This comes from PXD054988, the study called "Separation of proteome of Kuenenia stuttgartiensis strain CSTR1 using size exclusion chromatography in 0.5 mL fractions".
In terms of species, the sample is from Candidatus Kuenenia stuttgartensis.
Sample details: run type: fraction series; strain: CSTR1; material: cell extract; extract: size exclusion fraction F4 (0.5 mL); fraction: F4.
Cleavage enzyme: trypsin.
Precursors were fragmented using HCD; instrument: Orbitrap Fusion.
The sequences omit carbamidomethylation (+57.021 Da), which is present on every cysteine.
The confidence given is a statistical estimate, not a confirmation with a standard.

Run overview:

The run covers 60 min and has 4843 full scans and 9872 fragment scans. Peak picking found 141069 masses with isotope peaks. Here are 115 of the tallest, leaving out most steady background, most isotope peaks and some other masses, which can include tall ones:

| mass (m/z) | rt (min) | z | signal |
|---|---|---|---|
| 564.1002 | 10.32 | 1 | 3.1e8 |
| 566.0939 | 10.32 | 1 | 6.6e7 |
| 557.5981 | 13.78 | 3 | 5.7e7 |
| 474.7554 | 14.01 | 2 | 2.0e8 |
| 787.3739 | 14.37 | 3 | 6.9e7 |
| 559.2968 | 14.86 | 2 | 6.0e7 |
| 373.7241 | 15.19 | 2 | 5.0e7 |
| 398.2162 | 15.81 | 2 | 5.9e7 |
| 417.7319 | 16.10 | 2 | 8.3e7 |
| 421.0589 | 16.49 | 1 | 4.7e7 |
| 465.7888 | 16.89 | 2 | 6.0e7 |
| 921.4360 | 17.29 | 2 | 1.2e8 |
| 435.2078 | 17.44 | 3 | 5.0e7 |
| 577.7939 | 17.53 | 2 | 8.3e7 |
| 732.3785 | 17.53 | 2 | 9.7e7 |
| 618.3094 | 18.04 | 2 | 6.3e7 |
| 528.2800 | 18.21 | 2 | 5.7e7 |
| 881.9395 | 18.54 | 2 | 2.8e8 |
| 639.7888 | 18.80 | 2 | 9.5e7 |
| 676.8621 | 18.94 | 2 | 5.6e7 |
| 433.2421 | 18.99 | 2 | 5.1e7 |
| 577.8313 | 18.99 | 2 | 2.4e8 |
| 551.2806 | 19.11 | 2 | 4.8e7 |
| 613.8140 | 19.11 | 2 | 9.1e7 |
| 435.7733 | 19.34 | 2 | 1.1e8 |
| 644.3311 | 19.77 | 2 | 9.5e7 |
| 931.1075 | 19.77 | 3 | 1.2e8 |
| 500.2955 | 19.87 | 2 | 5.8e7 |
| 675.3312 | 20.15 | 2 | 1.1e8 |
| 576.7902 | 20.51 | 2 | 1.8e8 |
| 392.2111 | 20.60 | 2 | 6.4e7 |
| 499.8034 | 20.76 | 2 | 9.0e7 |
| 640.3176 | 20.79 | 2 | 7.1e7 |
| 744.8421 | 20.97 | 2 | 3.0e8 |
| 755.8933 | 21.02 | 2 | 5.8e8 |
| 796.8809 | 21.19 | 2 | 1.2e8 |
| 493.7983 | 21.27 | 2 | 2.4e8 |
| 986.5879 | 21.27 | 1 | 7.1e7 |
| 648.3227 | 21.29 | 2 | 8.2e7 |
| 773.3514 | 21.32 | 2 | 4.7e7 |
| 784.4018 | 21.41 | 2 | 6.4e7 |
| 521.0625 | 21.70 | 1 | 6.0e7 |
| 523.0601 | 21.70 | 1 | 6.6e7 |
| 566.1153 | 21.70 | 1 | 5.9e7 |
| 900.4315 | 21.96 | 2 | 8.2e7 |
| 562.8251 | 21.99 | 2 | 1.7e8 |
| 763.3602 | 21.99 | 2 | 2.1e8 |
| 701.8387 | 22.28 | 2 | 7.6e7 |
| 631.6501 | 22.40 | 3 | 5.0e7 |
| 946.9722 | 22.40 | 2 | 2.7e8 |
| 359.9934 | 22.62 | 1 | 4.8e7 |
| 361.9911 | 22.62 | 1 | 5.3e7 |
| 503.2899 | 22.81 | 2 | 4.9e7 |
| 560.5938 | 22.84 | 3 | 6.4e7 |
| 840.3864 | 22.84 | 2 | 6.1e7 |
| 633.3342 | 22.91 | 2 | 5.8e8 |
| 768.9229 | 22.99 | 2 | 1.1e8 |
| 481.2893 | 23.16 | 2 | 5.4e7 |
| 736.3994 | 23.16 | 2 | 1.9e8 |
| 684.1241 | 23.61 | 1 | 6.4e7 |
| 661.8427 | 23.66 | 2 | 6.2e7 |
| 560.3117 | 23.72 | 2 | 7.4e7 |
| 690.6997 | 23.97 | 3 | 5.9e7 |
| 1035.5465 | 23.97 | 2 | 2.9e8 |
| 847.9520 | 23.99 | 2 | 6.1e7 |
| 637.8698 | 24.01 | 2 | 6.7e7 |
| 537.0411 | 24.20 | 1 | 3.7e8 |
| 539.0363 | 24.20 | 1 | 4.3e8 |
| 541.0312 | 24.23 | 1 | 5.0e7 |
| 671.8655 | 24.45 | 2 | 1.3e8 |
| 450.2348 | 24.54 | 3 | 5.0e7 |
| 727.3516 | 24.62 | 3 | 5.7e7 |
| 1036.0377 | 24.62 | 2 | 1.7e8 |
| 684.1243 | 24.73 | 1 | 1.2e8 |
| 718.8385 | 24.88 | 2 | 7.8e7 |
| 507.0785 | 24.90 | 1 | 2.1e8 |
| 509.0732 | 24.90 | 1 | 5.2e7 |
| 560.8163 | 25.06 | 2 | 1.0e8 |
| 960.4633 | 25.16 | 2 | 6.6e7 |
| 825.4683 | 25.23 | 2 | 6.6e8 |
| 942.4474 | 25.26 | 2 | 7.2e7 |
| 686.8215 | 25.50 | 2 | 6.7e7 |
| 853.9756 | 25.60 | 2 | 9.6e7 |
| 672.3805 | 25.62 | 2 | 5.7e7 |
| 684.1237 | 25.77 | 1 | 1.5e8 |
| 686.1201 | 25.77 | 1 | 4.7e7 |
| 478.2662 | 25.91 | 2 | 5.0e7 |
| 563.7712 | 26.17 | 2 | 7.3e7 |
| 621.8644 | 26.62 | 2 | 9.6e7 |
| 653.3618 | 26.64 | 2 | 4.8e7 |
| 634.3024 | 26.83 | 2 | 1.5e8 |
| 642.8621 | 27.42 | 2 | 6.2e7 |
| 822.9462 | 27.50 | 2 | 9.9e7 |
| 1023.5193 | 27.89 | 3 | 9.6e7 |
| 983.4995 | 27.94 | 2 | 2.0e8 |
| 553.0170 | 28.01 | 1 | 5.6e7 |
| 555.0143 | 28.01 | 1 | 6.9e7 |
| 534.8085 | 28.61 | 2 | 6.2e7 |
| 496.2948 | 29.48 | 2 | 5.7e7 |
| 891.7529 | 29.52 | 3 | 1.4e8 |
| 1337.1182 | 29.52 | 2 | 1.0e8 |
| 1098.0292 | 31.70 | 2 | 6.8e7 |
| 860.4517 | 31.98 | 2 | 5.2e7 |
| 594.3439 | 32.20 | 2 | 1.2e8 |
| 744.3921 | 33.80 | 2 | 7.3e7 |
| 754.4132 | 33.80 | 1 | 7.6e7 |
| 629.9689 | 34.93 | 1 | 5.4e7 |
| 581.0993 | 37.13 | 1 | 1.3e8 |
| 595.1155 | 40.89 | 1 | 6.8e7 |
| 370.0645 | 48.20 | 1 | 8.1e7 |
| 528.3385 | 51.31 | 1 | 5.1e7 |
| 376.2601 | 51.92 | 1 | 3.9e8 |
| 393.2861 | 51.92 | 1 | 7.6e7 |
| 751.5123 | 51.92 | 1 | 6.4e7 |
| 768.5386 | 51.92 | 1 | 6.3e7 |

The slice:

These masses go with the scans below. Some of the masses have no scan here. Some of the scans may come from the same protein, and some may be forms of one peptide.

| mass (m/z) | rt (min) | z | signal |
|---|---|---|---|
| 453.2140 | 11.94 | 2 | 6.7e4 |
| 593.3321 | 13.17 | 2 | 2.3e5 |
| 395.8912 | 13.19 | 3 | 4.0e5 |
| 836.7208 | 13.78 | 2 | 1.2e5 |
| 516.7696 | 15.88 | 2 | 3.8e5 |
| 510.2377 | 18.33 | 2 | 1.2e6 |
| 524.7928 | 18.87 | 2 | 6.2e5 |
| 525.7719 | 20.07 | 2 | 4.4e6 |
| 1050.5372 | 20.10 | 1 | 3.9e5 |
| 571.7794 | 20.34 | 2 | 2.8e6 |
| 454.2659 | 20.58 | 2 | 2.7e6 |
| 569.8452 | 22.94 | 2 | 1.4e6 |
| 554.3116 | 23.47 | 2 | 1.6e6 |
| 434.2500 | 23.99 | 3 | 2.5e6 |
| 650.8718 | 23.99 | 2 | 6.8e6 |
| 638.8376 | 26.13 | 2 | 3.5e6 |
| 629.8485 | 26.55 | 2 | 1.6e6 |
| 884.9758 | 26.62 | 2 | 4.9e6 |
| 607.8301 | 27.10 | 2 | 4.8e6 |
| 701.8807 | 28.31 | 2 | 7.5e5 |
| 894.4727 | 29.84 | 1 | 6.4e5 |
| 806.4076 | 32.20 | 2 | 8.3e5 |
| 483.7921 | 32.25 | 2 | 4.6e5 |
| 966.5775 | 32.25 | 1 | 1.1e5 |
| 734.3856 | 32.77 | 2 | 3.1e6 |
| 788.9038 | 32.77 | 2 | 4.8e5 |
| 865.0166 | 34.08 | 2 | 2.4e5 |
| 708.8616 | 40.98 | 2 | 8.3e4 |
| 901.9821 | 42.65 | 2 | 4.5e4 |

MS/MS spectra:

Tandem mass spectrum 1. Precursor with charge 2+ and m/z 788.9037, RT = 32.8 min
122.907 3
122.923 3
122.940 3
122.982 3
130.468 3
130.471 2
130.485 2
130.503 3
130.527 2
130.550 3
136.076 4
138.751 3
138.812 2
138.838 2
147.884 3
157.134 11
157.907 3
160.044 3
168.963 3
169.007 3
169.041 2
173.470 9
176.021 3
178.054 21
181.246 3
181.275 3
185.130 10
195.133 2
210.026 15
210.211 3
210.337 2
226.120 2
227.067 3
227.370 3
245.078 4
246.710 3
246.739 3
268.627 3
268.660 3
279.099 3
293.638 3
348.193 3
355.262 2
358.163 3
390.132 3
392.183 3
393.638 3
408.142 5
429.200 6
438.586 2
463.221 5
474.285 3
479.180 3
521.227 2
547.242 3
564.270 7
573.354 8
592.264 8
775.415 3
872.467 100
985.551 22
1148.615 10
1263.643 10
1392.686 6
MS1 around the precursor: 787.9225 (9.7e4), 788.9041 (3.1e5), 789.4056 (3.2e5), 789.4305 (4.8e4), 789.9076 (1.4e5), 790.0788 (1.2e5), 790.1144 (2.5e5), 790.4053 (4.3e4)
Top hit: ALEDYLPSDVLWR (99%)
Protein: asparagine synthase (glutamine-hydrolyzing) (asnB, Q1Q706, Kuenenia stuttgartiensis)
Matched peaks:
y3	474.285
y4	573.354
y6	775.415
y7	872.467
y8	985.551
y9	1148.615
y10	1263.643
y11	1392.686
b2	185.130
b4	429.200
b5	592.264
a2	157.134
a5	564.270
int(ED-H2O)	227.067
int(ED)	245.078
int(DY)	279.099
int(LED)	358.163
int(EDY-H2O)	390.132
int(DYL)	392.183
int(EDY)	408.142
int(LEDY)	521.227
imm(Y)	136.076

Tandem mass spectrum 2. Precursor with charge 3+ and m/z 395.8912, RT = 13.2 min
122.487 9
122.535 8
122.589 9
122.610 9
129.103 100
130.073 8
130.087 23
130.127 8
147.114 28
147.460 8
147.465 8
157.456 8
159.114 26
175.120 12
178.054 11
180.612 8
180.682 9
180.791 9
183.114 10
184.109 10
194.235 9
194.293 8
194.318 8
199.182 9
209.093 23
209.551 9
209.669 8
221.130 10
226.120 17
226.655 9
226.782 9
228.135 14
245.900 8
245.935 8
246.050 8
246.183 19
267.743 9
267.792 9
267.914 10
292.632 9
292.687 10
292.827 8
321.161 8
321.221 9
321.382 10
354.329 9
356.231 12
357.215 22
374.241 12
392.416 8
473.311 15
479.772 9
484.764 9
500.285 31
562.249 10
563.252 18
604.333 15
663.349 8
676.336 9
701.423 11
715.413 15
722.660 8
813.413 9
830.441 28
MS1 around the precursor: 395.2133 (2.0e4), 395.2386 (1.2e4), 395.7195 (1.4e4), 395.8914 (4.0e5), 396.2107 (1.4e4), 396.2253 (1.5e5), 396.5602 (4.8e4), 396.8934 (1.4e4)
Top hit: INKDNQVQVK (99%)
Protein: AcrA family multidrug efflux protein-like protein (acrA_3, A0A2C9CHT4, Kuenenia stuttgartiensis)
Matched peaks:
y1	147.114
y2	246.183
y3	374.241
y4	473.311
y6	715.413
y7	830.441
y8^2+	479.772
b2	228.135
b3	356.231
y1-H2O	129.103
y1-NH3	130.087
y3-NH3	357.215
y7-NH3	813.413

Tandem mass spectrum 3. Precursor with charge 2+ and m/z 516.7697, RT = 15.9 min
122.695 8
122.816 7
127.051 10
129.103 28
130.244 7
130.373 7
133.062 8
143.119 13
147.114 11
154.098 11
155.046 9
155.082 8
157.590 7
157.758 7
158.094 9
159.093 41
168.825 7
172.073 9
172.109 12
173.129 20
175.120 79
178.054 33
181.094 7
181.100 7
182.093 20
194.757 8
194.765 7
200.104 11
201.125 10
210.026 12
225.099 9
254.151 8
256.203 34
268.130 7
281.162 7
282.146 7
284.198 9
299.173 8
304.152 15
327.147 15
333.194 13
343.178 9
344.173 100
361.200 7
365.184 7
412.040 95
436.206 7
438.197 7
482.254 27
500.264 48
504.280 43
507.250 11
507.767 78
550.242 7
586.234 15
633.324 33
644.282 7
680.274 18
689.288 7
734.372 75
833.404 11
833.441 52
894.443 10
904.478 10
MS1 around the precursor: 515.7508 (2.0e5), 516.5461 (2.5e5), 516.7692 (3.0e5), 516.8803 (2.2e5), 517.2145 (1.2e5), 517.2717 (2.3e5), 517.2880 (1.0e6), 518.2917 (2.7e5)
Top hit: QAVTESLER (98%)
Protein: Metallo-beta-lactamase family protein, RNA-specific (KsCSTR_01520, Q1PV03, Kuenenia stuttgartiensis)
Matched peaks:
y1	175.120
y4	504.280
y5	633.324
y6	734.372
y7	833.441
y8	904.478
b2	200.104
b3	299.173
y1-NH3	158.094
b2-H2O	182.093
b3-H2O	281.162
b3-NH3	282.146
a2	172.109
parent-H2O^2+	507.767

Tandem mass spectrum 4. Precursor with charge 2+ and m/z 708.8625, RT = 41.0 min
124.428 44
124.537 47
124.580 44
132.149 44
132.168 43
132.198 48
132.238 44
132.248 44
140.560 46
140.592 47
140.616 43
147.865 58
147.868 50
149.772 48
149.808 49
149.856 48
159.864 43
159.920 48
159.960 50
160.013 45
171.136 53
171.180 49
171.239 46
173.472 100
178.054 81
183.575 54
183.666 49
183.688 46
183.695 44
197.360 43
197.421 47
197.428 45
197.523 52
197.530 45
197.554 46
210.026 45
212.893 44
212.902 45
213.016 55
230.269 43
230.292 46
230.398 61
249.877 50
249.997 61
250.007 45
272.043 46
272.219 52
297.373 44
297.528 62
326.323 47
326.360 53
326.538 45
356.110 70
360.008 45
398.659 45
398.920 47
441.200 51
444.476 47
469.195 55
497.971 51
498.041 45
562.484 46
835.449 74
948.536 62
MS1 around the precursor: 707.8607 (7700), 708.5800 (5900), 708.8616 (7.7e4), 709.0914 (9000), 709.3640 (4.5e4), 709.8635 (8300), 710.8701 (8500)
Top hit: unknown

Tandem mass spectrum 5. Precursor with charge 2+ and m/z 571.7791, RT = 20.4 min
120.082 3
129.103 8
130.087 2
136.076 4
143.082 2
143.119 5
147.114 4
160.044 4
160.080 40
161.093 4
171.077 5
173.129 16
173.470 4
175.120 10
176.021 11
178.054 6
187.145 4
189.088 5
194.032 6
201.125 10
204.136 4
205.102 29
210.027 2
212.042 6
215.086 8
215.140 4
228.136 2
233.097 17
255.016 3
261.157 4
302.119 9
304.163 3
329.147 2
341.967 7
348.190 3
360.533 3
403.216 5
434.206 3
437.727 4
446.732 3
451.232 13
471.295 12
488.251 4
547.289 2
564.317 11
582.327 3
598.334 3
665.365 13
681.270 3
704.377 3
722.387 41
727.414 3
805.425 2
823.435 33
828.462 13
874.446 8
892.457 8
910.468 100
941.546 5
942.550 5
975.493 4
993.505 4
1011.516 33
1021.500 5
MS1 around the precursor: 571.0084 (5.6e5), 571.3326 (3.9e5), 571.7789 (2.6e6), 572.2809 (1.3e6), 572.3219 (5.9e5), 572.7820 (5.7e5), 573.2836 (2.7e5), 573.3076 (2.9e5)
Top hit: MTSTGTIFER (99%)
Protein: Putative membrane protein (KsCSTR_20430, Q1Q2T0, Kuenenia stuttgartiensis)
Matched peaks:
y1	175.120
y2	304.163
y3	451.232
y4	564.317
y5	665.365
y6	722.387
y7	823.435
y8	910.468
y9	1011.516
b2	233.097
y3-NH3	434.206
y4-NH3	547.289
y6-H2O	704.377
y7-H2O	805.425
y7-H2O^2+	403.216
y8-H2O	892.457
y8-H2O^2+	446.732
y9-H2O	993.505
b2-H2O	215.086
b3-H2O	302.119
a2	205.102
int(TS-CO)	161.093
int(TS-H2O)	171.077
int(TI-CO)	187.145
int(TS)	189.088
int(TI)	215.140
imm(F)	120.082

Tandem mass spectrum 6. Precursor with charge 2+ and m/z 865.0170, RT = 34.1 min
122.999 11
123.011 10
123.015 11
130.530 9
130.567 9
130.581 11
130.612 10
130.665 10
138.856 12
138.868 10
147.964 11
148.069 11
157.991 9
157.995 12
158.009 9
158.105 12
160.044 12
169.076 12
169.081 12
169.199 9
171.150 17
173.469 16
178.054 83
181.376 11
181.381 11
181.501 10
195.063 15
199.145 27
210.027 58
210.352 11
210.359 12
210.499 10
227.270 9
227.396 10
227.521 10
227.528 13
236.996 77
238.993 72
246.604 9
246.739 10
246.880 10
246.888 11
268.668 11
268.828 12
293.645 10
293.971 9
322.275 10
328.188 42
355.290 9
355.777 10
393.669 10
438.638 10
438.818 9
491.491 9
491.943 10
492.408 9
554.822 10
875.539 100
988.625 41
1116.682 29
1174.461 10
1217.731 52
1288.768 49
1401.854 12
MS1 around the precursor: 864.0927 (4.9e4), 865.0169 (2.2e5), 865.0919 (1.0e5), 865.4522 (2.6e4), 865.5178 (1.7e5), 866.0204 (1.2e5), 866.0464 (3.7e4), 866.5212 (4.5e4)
Top hit: VVEIATQLPITYLIR (99%)
Protein: asparagine synthase (glutamine-hydrolyzing) (asnB, Q1Q706, Kuenenia stuttgartiensis)
Matched peaks:
y7	875.539
y8	988.625
y9	1116.682
y10	1217.731
y11	1288.768
y12	1401.854
b2	199.145
b3	328.188
a2	171.150

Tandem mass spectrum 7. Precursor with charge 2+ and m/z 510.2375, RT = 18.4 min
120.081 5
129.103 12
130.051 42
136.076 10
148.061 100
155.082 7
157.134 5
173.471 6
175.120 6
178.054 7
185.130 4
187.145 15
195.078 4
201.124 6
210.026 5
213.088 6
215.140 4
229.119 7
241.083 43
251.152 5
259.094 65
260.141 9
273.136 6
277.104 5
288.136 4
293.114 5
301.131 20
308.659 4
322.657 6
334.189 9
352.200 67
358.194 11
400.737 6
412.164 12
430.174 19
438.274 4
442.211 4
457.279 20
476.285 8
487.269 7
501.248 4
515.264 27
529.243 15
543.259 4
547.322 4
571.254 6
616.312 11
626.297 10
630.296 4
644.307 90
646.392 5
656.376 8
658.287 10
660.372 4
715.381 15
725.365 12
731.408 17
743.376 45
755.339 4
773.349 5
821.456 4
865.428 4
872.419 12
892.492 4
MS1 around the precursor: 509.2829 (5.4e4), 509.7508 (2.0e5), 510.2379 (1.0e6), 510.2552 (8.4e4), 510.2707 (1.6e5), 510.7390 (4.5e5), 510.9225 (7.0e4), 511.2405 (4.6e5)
Top hit: TLHYEVEE (90%)
Protein: Putative dolichyl-phosphate beta-D-mannosyltransferase (KsCSTR_15560, Q1Q1N1, Kuenenia stuttgartiensis)
Matched peaks:
y1	148.061
y2	277.104
b2	215.140
b3	352.200
b4	515.264
b5	644.307
b5^2+	322.657
b6	743.376
b7	872.419
y1-H2O	130.051
y2-H2O	259.094
b3-H2O	334.189
b5-H2O	626.297
b6-H2O	725.365
a2	187.145
a4	487.269
a5	616.312
a6	715.381
int(EV-CO)	201.124
int(EV)	229.119
int(LH)	251.152
int(HY-CO)	273.136
int(YE)	293.114
int(HY)	301.131
int(HYE-H2O)	412.164
int(HYE)	430.174
int(HYEV)	529.243
int(LHYE)	543.259
imm(Y)	136.076

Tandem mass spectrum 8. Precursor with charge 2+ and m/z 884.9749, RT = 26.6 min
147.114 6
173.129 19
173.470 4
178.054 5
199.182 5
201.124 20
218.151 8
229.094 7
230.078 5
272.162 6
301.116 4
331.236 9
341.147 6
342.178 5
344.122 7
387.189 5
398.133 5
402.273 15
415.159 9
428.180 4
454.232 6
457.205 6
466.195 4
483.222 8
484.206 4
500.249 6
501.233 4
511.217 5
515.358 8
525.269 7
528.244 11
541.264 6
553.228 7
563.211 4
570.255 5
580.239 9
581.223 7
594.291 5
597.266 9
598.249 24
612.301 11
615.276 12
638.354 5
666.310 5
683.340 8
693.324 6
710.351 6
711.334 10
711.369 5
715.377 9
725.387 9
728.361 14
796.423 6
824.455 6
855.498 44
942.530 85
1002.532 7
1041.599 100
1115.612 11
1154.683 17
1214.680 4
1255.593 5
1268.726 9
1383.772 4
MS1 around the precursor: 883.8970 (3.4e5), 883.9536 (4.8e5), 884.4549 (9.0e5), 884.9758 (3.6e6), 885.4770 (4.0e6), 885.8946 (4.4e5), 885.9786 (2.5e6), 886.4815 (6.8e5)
Top hit: SLADNNIVSPNELALAK (99%)
Protein: AcrA family multidrug efflux protein-like protein (acrA_3, A0A2C9CHT4, Kuenenia stuttgartiensis)
Matched peaks:
y1	147.114
y2	218.151
y3	331.236
y4	402.273
y5	515.358
y8	855.498
y9	942.530
y10	1041.599
y11	1154.683
y12	1268.726
b2	201.124
b3	272.162
b4	387.189
b5	501.233
b6	615.276
b7	728.361
b5-H2O	483.222
b5-NH3	484.206
b6-H2O	597.266
b6-NH3	598.249
b7-H2O	710.351
b7-NH3	711.334
a2	173.129
int(NN)	229.094
int(DN)	230.078
int(ADN)	301.116
int(PNE)	341.147
int(NNI)	342.178
int(DNN)	344.122
int(ADNN)	415.159
int(SPNE)	428.180
int(PNEL)	454.232
int(DNNI)	457.205
int(PNELA)	525.269
int(PNELAL)	638.354

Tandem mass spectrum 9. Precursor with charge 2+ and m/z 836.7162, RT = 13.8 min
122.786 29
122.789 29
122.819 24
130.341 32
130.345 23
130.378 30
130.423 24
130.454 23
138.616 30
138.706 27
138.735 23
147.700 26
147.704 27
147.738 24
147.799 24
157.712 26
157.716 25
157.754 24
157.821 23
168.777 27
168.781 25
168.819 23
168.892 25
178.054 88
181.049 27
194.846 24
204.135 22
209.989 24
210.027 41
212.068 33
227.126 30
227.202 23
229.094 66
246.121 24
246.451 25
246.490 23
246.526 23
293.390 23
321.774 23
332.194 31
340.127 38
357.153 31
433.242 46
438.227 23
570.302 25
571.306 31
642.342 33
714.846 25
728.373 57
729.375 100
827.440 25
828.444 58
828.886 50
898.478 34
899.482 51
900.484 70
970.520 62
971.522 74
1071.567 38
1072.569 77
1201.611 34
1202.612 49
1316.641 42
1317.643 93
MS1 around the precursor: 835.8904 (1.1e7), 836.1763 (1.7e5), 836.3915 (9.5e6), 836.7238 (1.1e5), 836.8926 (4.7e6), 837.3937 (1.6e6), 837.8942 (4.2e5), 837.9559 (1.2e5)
Top hit: unidentified
Several fragments fit a peptide of similar m/z: NNQDETAAVSAHTGAGK, charge 2, m/z 835.89; its peaks: y2 204.135, b2 229.094, y4 332.194, b3 357.153, y5 433.242, y6 570.302, y8 728.373, y9 827.440, y10 898.478

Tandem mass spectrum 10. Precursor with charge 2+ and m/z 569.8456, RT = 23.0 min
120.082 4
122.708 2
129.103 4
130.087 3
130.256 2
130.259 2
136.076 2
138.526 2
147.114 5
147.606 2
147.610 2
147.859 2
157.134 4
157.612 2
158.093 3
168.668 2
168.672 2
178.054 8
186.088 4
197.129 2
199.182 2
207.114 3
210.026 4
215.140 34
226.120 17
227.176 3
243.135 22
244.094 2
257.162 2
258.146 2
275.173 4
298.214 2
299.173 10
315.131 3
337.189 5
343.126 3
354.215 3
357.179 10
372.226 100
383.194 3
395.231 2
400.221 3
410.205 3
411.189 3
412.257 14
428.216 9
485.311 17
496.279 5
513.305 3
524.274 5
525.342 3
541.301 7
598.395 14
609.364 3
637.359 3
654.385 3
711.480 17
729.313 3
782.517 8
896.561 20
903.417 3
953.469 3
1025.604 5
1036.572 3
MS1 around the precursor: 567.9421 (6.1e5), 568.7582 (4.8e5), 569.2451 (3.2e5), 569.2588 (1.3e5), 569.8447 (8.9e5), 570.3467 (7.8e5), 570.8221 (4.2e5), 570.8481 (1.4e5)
Top hit: LENALLIPQK (99%)
Protein: AcrA family multidrug efflux protein-like protein (acrA_3, A0A2C9CHT4, Kuenenia stuttgartiensis)
Matched peaks:
y1	147.114
y2	275.173
y3	372.226
y4	485.311
y5	598.395
y6	711.480
y7	782.517
y8	896.561
y9	1025.604
y9^2+	513.305
b2	243.135
b3	357.179
b4	428.216
b5	541.301
b6	654.385
y1-H2O	129.103
y1-NH3	130.087
y2-H2O	257.162
y2-NH3	258.146
y3-H2O	354.215
b4-H2O	410.205
b4-NH3	411.189
b5-NH3	524.274
b6-NH3	637.359
a2	215.140
a4	400.221
int(NA-CO)	158.093
int(NA)	186.088
int(LL-CO)	199.182
int(PQ)	226.120
int(LL)	227.176
int(EN)	244.094
int(ALL)	298.214
int(NAL)	299.173
int(ENA)	315.131
int(NALL)	412.257

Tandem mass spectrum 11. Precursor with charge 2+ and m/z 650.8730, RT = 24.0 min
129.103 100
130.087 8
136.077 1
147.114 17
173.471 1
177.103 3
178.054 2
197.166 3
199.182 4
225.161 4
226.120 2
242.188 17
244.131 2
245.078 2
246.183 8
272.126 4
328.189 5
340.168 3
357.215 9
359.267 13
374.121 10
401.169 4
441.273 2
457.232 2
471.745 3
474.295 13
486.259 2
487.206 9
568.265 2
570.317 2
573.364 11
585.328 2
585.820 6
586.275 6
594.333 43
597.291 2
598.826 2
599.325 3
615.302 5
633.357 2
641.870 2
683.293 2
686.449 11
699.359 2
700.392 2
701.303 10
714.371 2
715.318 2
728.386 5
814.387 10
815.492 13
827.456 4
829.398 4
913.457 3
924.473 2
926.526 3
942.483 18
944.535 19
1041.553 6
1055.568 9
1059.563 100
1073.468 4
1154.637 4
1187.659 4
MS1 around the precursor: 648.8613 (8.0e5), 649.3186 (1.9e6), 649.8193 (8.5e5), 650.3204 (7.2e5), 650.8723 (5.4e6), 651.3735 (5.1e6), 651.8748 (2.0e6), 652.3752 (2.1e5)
Top hit: LKDEEIVDLVK (99%)
Protein: Putative cytochrome c6 (Soluble cytochrome f, cytochrome c553) (petJ, Q1Q7J0, Kuenenia stuttgartiensis)
Matched peaks:
y1	147.114
y2	246.183
y3	359.267
y4	474.295
y5	573.364
y6	686.449
y7	815.492
y8	944.535
y9	1059.563
y10	1187.659
y10^2+	594.333
b2	242.188
b3	357.215
b4	486.259
b5	615.302
b6	728.386
b7	827.456
b8	942.483
b8^2+	471.745
b9	1055.568
b10	1154.637
y1-H2O	129.103
y1-NH3	130.087
y8-H2O	926.526
y9-H2O	1041.553
y10-H2O^2+	585.328
y10-NH3^2+	585.820
b2-NH3	225.161
b5-H2O	597.291
b8-H2O	924.473
a6	700.392
parent-H2O^2+	641.870
int(KD)	244.131
int(DE)	245.078
int(IVD)	328.189
int(DEE)	374.121
int(IVDL)	441.273
int(EIVD)	457.232
int(DEEI)	487.206

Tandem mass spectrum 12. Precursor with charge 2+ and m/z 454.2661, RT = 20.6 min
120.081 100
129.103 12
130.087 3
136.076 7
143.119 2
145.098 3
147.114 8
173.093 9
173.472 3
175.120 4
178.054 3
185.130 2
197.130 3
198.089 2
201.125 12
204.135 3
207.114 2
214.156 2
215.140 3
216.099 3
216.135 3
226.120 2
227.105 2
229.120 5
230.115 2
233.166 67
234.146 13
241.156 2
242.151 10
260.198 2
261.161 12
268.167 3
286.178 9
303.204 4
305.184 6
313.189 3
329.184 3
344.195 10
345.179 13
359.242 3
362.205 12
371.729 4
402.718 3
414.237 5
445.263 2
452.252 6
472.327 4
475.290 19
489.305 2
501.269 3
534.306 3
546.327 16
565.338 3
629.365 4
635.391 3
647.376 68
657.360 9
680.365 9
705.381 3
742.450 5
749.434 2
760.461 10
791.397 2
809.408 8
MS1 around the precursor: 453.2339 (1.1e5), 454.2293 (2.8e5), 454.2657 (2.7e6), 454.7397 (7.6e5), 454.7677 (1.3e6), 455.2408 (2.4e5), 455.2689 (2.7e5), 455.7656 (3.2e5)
Top hit: FLTALQSK (99%)
Protein: Small ribosomal subunit protein bS20 (rpsT, Q1PYZ4, Kuenenia stuttgartiensis)
Matched peaks:
y1	147.114
y2	234.146
y4	475.290
y6	647.376
y7	760.461
b2	261.161
b3	362.205
b5	546.327
y1-H2O	129.103
y1-NH3	130.087
y2-H2O	216.135
y3-NH3	345.179
y6-H2O	629.365
y7-H2O	742.450
y7-H2O^2+	371.729
b3-H2O	344.195
b6-NH3	657.360
a2	233.166
parent-H2O^2+	445.263
int(TA-CO)	145.098
int(TA)	173.093
int(AL)	185.130
int(LT-H2O)	197.130
int(QS-H2O)	198.089
int(LQ-CO)	214.156
int(LT)	215.140
int(QS)	216.099
int(LQ)	242.151
int(LTA-H2O)	268.167
int(LTA)	286.178
int(ALQ)	313.189
int(LQS)	329.184
int(TALQ)	414.237
imm(F)	120.081

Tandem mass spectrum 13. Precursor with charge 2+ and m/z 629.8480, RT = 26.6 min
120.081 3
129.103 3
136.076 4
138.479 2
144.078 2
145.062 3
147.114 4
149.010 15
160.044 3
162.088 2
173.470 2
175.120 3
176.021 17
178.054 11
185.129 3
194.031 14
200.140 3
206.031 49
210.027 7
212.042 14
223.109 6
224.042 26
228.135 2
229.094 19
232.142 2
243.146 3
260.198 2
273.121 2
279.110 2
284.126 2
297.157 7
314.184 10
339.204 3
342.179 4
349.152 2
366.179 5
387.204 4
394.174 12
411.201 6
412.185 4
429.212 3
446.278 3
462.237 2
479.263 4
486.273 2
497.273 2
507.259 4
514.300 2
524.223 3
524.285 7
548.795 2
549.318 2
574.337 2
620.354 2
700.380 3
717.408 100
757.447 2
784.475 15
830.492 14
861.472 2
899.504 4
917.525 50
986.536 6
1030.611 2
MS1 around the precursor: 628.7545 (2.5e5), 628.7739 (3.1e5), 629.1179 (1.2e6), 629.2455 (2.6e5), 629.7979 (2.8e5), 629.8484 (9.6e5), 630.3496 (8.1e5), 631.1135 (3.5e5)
Top hit: GGNISIPAFAVGR (99%)
Protein: Metallo-beta-lactamase family protein, RNA-specific (KsCSTR_01520, Q1PV03, Kuenenia stuttgartiensis)
Matched peaks:
y1	175.120
y2	232.142
y5	549.318
y6	620.354
y7	717.408
y8	830.492
y9	917.525
y10	1030.611
b3	229.094
b4	342.179
b5	429.212
y3-NH3	314.184
y7-NH3	700.380
b5-H2O	411.201
b5-NH3	412.185
b6-H2O	524.285
int(NI-CO)	200.140
int(NI)	228.135
int(PAFA)	387.204
int(PAFAV)	486.273
imm(F)	120.081
Probably mixed in: SGQSDPLQWIK, charge 2, m/z 629.83; its peaks: b2 145.062, y1 147.114, y2 260.198, b3 273.121, y3 446.278, y4 574.337, y6 784.475, y7 899.504, y8 986.536

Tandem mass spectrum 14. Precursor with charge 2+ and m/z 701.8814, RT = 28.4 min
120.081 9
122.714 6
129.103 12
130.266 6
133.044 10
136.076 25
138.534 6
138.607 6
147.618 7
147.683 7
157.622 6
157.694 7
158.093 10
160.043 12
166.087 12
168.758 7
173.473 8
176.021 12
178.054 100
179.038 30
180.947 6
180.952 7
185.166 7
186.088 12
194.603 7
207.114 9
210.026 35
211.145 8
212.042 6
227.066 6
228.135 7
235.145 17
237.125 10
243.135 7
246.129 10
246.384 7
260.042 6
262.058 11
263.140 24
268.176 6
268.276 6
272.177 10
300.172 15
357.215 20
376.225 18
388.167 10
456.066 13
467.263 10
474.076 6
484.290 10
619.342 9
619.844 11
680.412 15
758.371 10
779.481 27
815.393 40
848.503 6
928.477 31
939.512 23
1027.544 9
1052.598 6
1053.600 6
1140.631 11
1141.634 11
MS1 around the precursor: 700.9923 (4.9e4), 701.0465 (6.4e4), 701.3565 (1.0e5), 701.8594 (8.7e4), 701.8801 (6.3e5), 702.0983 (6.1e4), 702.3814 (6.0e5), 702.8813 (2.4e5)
Top hit: YVLVLGPDELER (90%)
Protein: Histidine--tRNA ligase (hisS, Q1PXT4, Kuenenia stuttgartiensis)
Matched peaks:
y6	758.371
y7	815.393
y8	928.477
y9	1027.544
y10	1140.631
b2	263.140
b3	376.225
y1-NH3	158.093
a2	235.145
imm(Y)	136.076
y10 iso1	1141.634

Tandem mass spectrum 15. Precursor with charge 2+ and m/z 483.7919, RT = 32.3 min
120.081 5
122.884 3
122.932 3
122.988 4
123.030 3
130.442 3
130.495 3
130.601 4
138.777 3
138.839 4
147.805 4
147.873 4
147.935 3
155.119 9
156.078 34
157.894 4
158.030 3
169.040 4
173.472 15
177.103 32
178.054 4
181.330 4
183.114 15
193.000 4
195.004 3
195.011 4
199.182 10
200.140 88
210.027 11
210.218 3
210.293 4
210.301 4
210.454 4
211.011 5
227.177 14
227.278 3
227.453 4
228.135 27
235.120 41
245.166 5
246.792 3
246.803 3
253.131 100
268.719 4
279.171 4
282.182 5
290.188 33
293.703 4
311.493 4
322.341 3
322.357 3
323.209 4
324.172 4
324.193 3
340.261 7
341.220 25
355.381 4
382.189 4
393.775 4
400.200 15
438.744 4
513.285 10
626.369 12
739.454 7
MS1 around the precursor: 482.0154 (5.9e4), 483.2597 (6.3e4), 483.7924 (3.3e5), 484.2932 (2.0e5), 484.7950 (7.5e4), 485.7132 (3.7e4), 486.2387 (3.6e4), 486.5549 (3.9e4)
Top hit: NLLILFPH (99%)
Protein: DUF116 domain-containing protein (KsCSTR_40260, Q1Q7Q0, Kuenenia stuttgartiensis)
Matched peaks:
y1	156.078
y2	253.131
y3	400.200
y4	513.285
y5	626.369
y6	739.454
b2	228.135
b3	341.220
y2-H2O	235.120
y3-H2O	382.189
b3-H2O	323.209
b3-NH3	324.193
a2	200.140
int(LL-CO)	199.182
int(LL)	227.177
int(LLI)	340.261
imm(F)	120.081

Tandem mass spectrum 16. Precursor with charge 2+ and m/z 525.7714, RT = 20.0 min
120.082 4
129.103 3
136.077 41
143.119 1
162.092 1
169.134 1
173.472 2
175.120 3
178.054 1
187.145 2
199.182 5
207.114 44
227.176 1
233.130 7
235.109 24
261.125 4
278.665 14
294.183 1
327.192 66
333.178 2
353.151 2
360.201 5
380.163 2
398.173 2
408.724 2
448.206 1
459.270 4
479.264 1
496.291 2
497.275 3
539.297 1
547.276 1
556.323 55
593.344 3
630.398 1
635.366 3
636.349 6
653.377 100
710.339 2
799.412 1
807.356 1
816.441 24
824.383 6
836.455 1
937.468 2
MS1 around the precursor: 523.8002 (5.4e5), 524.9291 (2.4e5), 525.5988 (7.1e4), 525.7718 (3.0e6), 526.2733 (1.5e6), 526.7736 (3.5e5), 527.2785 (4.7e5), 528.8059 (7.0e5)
Top hit: SFYPPVGQR (99%)
Protein: Putative cytochrome c6 (Soluble cytochrome f, cytochrome c553) (petJ, Q1Q7J0, Kuenenia stuttgartiensis)
Matched peaks:
y1	175.120
y3	360.201
y4	459.270
y5	556.323
y5^2+	278.665
y6	653.377
y6^2+	327.192
y7	816.441
y7^2+	408.724
b2	235.109
b3	398.173
y5-NH3	539.297
y6-NH3	636.349
y7-NH3	799.412
b3-H2O	380.163
a2	207.114
int(YP-CO)	233.130
int(YP)	261.125
int(PPV)	294.183
int(PPVGQ)	479.264
imm(F)	120.082
imm(Y)	136.077

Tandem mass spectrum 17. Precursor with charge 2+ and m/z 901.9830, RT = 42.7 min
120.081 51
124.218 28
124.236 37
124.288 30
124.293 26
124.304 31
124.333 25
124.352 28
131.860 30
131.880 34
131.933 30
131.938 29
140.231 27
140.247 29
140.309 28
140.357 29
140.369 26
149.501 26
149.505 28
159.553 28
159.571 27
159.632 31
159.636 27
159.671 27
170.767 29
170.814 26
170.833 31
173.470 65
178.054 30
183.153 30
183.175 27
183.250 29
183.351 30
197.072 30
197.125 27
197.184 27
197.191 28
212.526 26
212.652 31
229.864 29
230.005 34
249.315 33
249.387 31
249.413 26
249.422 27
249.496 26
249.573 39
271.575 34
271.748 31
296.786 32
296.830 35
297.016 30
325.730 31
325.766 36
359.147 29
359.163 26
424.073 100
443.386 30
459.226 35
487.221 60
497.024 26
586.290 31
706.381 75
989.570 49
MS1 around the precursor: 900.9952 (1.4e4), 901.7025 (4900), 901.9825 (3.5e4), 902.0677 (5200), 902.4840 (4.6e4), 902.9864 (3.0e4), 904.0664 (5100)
Top hit: [Gln->pyro-Glu]-QLDFVDIGLLPAIDYK (30%); or none of these (70%)
Protein: site-specific DNA-methyltransferase (adenine-specific) (KsCSTR_25350, A0A2C9CLA9, Kuenenia stuttgartiensis), if the peptide is right
Matched peaks:
y6	706.381
y9	989.570
b4	487.221
b5	586.290
a2	197.125
a4	459.226
imm(F)	120.081

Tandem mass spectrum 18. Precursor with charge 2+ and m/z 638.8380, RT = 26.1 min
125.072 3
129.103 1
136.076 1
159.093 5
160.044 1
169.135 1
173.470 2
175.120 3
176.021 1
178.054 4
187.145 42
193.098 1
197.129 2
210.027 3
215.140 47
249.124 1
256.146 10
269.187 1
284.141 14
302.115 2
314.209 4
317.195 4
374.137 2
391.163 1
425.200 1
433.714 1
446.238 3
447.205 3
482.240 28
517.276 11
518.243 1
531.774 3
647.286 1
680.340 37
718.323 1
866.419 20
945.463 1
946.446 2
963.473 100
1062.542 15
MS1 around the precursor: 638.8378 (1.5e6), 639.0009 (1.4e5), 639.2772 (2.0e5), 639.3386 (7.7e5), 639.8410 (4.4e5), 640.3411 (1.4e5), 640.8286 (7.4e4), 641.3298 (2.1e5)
Top hit: no reliable match

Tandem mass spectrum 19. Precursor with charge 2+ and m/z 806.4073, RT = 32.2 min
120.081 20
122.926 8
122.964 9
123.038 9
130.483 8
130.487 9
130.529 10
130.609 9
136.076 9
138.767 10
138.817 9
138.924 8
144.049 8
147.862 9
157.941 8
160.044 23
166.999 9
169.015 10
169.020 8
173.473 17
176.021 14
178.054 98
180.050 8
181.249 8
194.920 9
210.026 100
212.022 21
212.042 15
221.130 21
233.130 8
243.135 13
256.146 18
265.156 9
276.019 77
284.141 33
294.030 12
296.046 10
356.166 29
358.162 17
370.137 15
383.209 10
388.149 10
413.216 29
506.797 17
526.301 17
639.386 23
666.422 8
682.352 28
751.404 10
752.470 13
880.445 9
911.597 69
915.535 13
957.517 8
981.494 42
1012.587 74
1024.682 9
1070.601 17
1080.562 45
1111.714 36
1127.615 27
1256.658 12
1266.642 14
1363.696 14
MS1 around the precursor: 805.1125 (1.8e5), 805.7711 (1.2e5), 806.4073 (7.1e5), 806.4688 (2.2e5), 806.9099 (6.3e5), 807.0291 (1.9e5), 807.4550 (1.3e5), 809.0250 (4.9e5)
Top hit: TFPWVTESQEFLK (95%)
Protein: histidine kinase (KsCSTR_18970, Q1Q2E8, Kuenenia stuttgartiensis)
Matched peaks:
y6	751.404
y7	880.445
y8	981.494
y9	1080.562
y10	1266.642
y11	1363.696
y11^2+	682.352
a2	221.130
imm(F)	120.081

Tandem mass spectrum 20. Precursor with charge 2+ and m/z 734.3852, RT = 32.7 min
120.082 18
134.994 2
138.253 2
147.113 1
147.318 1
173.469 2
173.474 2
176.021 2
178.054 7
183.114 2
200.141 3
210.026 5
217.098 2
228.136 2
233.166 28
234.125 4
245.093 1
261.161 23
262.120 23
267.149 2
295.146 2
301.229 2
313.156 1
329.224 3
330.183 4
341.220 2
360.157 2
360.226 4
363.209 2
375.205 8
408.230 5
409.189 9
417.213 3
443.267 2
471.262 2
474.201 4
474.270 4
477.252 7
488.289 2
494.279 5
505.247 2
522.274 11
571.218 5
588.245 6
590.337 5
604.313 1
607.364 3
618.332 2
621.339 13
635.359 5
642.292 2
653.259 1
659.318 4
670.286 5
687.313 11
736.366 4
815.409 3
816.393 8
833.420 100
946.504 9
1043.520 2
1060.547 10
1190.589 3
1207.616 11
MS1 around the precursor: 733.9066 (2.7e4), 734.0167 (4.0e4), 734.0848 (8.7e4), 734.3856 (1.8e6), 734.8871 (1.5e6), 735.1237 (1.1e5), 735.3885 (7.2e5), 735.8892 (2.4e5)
Top hit: LFFNIPDFNNVK (99%)
Protein: Putative cytochrome c6 (Soluble cytochrome f, cytochrome c553) (petJ, Q1Q7J0, Kuenenia stuttgartiensis)
Matched peaks:
y1	147.113
y3	360.226
y4	474.270
y5	621.339
y6	736.366
y7	833.420
y7^2+	417.213
y8	946.504
y9	1060.547
y10	1207.616
y10^2+	604.313
b2	261.161
b3	408.230
b4	522.274
b5	635.359
y7-H2O	815.409
y7-NH3	816.393
y9-NH3	1043.520
y10-NH3	1190.589
b4-NH3	505.247
b5-NH3	618.332
a2	233.166
a4	494.279
a5	607.364
int(NI-CO)	200.141
int(NI)	228.136
int(FN-CO)	234.125
int(FN)	262.120
int(FF-CO)	267.149
int(FF)	295.146
int(PDF)	360.157
int(FNI)	375.205
int(FFN)	409.189
int(PDFN)	474.201
int(PDFNN)	588.245
int(PDFNNV)	687.313
imm(F)	120.082

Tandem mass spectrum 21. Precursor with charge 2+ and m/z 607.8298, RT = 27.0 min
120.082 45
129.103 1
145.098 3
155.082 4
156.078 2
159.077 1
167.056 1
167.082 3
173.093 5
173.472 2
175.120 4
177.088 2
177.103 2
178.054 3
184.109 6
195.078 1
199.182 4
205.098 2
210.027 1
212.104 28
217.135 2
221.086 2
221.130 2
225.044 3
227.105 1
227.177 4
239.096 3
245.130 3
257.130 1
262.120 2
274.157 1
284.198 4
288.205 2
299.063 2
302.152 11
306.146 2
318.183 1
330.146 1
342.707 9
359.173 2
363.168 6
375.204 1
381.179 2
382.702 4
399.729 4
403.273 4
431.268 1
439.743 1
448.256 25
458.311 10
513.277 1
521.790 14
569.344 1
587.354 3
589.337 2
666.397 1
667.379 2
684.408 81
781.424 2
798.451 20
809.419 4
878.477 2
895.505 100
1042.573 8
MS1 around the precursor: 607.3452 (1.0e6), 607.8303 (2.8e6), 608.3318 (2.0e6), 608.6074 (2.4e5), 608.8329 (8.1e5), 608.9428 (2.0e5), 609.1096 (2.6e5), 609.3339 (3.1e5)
Top hit: ATFPNPEGLLR (99%)
Protein: AcrA family multidrug efflux protein-like protein (acrA_3, A0A2C9CHT4, Kuenenia stuttgartiensis)
Matched peaks:
y1	175.120
y2	288.205
y4	458.311
y5	587.354
y6	684.408
y6^2+	342.707
y7	798.451
y7^2+	399.729
y8	895.505
y8^2+	448.256
y9	1042.573
y9^2+	521.790
b2	173.093
y5-H2O	569.344
y6-H2O	666.397
y6-NH3	667.379
y7-NH3	781.424
y8-NH3	878.477
y8-NH3^2+	439.743
y9-NH3^2+	513.277
b2-H2O	155.082
b3-H2O	302.152
a2	145.098
int(PN-CO)	184.109
int(LL-CO)	199.182
int(PN)	212.104
int(FP-CO)	217.135
int(PE)	227.105
int(LL)	227.177
int(FP)	245.130
int(GLL)	284.198
int(FPN)	359.173
imm(F)	120.082

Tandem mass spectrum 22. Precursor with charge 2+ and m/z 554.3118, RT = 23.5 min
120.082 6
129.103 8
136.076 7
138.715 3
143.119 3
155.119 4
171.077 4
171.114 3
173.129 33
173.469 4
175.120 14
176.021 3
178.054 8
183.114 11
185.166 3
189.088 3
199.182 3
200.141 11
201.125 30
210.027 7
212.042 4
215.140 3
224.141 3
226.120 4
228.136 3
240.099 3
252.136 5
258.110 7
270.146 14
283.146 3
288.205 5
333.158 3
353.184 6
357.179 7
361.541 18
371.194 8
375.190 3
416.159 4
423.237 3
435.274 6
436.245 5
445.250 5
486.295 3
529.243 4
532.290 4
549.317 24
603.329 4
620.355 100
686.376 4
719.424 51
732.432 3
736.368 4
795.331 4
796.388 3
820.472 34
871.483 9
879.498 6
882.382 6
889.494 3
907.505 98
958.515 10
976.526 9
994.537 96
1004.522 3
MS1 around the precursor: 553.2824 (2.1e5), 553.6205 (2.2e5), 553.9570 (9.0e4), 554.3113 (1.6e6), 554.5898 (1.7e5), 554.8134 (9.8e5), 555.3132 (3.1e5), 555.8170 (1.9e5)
Top hit: ISSTVANFIR (99%)
Protein: Putative dolichyl-phosphate beta-D-mannosyltransferase (KsCSTR_15560, Q1Q1N1, Kuenenia stuttgartiensis)
Matched peaks:
y1	175.120
y2	288.205
y3	435.274
y4	549.317
y5	620.355
y6	719.424
y7	820.472
y8	907.505
y9	994.537
b2	201.125
y4-NH3	532.290
y5-NH3	603.329
y8-H2O	889.494
y8-H2O^2+	445.250
y9-H2O	976.526
b2-H2O	183.114
b3-H2O	270.146
b4-H2O	371.194
a2	173.129
int(VA-CO)	143.119
int(ST-H2O)	171.077
int(VA)	171.114
int(ST)	189.088
int(ANF)	333.158
int(SSTV)	375.190
imm(F)	120.082

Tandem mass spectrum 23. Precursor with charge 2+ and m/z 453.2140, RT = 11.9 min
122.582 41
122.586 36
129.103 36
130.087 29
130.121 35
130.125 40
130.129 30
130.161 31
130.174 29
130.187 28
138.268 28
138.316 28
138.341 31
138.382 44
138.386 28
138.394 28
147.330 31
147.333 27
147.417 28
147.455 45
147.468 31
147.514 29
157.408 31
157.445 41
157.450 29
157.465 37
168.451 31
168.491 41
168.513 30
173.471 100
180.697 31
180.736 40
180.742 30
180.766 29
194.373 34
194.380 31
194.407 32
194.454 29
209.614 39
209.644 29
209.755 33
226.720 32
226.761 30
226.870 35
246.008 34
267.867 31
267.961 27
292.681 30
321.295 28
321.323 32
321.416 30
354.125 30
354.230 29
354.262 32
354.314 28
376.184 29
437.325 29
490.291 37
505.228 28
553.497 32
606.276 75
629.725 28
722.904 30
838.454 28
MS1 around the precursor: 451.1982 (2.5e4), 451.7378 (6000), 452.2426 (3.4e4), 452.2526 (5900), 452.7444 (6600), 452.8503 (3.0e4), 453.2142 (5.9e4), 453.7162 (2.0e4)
Top hit: EGLTENDK (70%); or none of these (30%)
Protein: AcrA family multidrug efflux protein-like protein (acrA_3, A0A2C9CHT4, Kuenenia stuttgartiensis), if the peptide is right
Matched peaks:
y3	376.184
y4	505.228
y5	606.276
y1-H2O	129.103
y1-NH3	130.087

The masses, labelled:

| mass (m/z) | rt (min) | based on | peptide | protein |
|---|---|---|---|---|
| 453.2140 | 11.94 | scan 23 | EGLTENDK (uncertain) | AcrA family multidrug efflux protein-like protein (A0A2C9CHT4), if the peptide is right |
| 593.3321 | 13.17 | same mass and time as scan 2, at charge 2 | INKDNQVQVK | AcrA family multidrug efflux protein-like protein (A0A2C9CHT4) |
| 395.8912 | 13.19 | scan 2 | INKDNQVQVK | AcrA family multidrug efflux protein-like protein (A0A2C9CHT4) |
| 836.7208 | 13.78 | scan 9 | unlabelled | - |
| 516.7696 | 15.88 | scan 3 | QAVTESLER | Metallo-beta-lactamase family protein, RNA-specific (Q1PV03) |
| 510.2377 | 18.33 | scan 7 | TLHYEVEE | Putative dolichyl-phosphate beta-D-mannosyltransferase (Q1Q1N1) |
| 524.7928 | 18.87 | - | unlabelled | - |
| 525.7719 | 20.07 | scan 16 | SFYPPVGQR | petJ |
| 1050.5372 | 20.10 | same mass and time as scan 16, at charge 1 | SFYPPVGQR | petJ |
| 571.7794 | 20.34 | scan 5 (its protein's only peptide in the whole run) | MTSTGTIFER | Putative membrane protein (Q1Q2T0) (rests on one peptide) |
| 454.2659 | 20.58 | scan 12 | FLTALQSK | rpsT |
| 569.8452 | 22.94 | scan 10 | LENALLIPQK | AcrA family multidrug efflux protein-like protein (A0A2C9CHT4) |
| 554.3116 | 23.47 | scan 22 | ISSTVANFIR | Putative dolichyl-phosphate beta-D-mannosyltransferase (Q1Q1N1) |
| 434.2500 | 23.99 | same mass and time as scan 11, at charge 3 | LKDEEIVDLVK | petJ |
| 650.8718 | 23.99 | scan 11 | LKDEEIVDLVK | petJ |
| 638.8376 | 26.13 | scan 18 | unlabelled | - |
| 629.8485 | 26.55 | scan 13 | GGNISIPAFAVGR | Metallo-beta-lactamase family protein, RNA-specific (Q1PV03) |
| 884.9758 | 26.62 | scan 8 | SLADNNIVSPNELALAK | AcrA family multidrug efflux protein-like protein (A0A2C9CHT4) |
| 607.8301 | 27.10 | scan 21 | ATFPNPEGLLR | AcrA family multidrug efflux protein-like protein (A0A2C9CHT4) |
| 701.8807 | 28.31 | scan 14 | YVLVLGPDELER | hisS |
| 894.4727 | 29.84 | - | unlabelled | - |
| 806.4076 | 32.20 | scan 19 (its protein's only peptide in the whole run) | TFPWVTESQEFLK | histidine kinase (Q1Q2E8) (rests on one peptide) |
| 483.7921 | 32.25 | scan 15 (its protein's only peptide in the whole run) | NLLILFPH | DUF116 domain-containing protein (Q1Q7Q0) (rests on one peptide) |
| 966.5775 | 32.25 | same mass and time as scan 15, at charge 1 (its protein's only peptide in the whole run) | NLLILFPH | DUF116 domain-containing protein (Q1Q7Q0) (rests on one peptide) |
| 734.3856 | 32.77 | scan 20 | LFFNIPDFNNVK | petJ |
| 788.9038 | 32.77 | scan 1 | ALEDYLPSDVLWR | asnB |
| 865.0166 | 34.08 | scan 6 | VVEIATQLPITYLIR | asnB |
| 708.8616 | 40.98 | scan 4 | unlabelled | - |
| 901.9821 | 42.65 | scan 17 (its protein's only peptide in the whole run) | [Gln->pyro-Glu]-QLDFVDIGLLPAIDYK (only a guess) | site-specific DNA-methyltransferase (adenine-specific) (A0A2C9CLA9), if the peptide is right (rests on one peptide) |

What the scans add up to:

- Scans 1 and 6: 2 peptides of asparagine synthase (glutamine-hydrolyzing) (asnB, Q1Q706, Kuenenia stuttgartiensis). These scans cover residues 536-550 and 561-573 of its 670 residues.
- Scans 2, 8, 10 and 21: 4 peptides of AcrA family multidrug efflux protein-like protein (acrA_3, A0A2C9CHT4, Kuenenia stuttgartiensis). These scans cover residues 117-133, 207-216, 249-259 and 272-281 of its 361 residues. Scan 23 may belong here too.
- Scans 3 and 13: 2 peptides of Metallo-beta-lactamase family protein, RNA-specific (KsCSTR_01520, Q1PV03, Kuenenia stuttgartiensis). These scans cover residues 232-253 of its 464 residues.
- Scans 7 and 22: 2 peptides of Putative dolichyl-phosphate beta-D-mannosyltransferase (KsCSTR_15560, Q1Q1N1, Kuenenia stuttgartiensis). These scans cover residues 131-140 and 227-234 of its 234 residues.
- Scans 11, 16 and 20: 3 peptides of Putative cytochrome c6 (Soluble cytochrome f, cytochrome c553) (petJ, Q1Q7J0, Kuenenia stuttgartiensis). These scans cover residues 58-69, 97-107 and 112-120 of its 120 residues.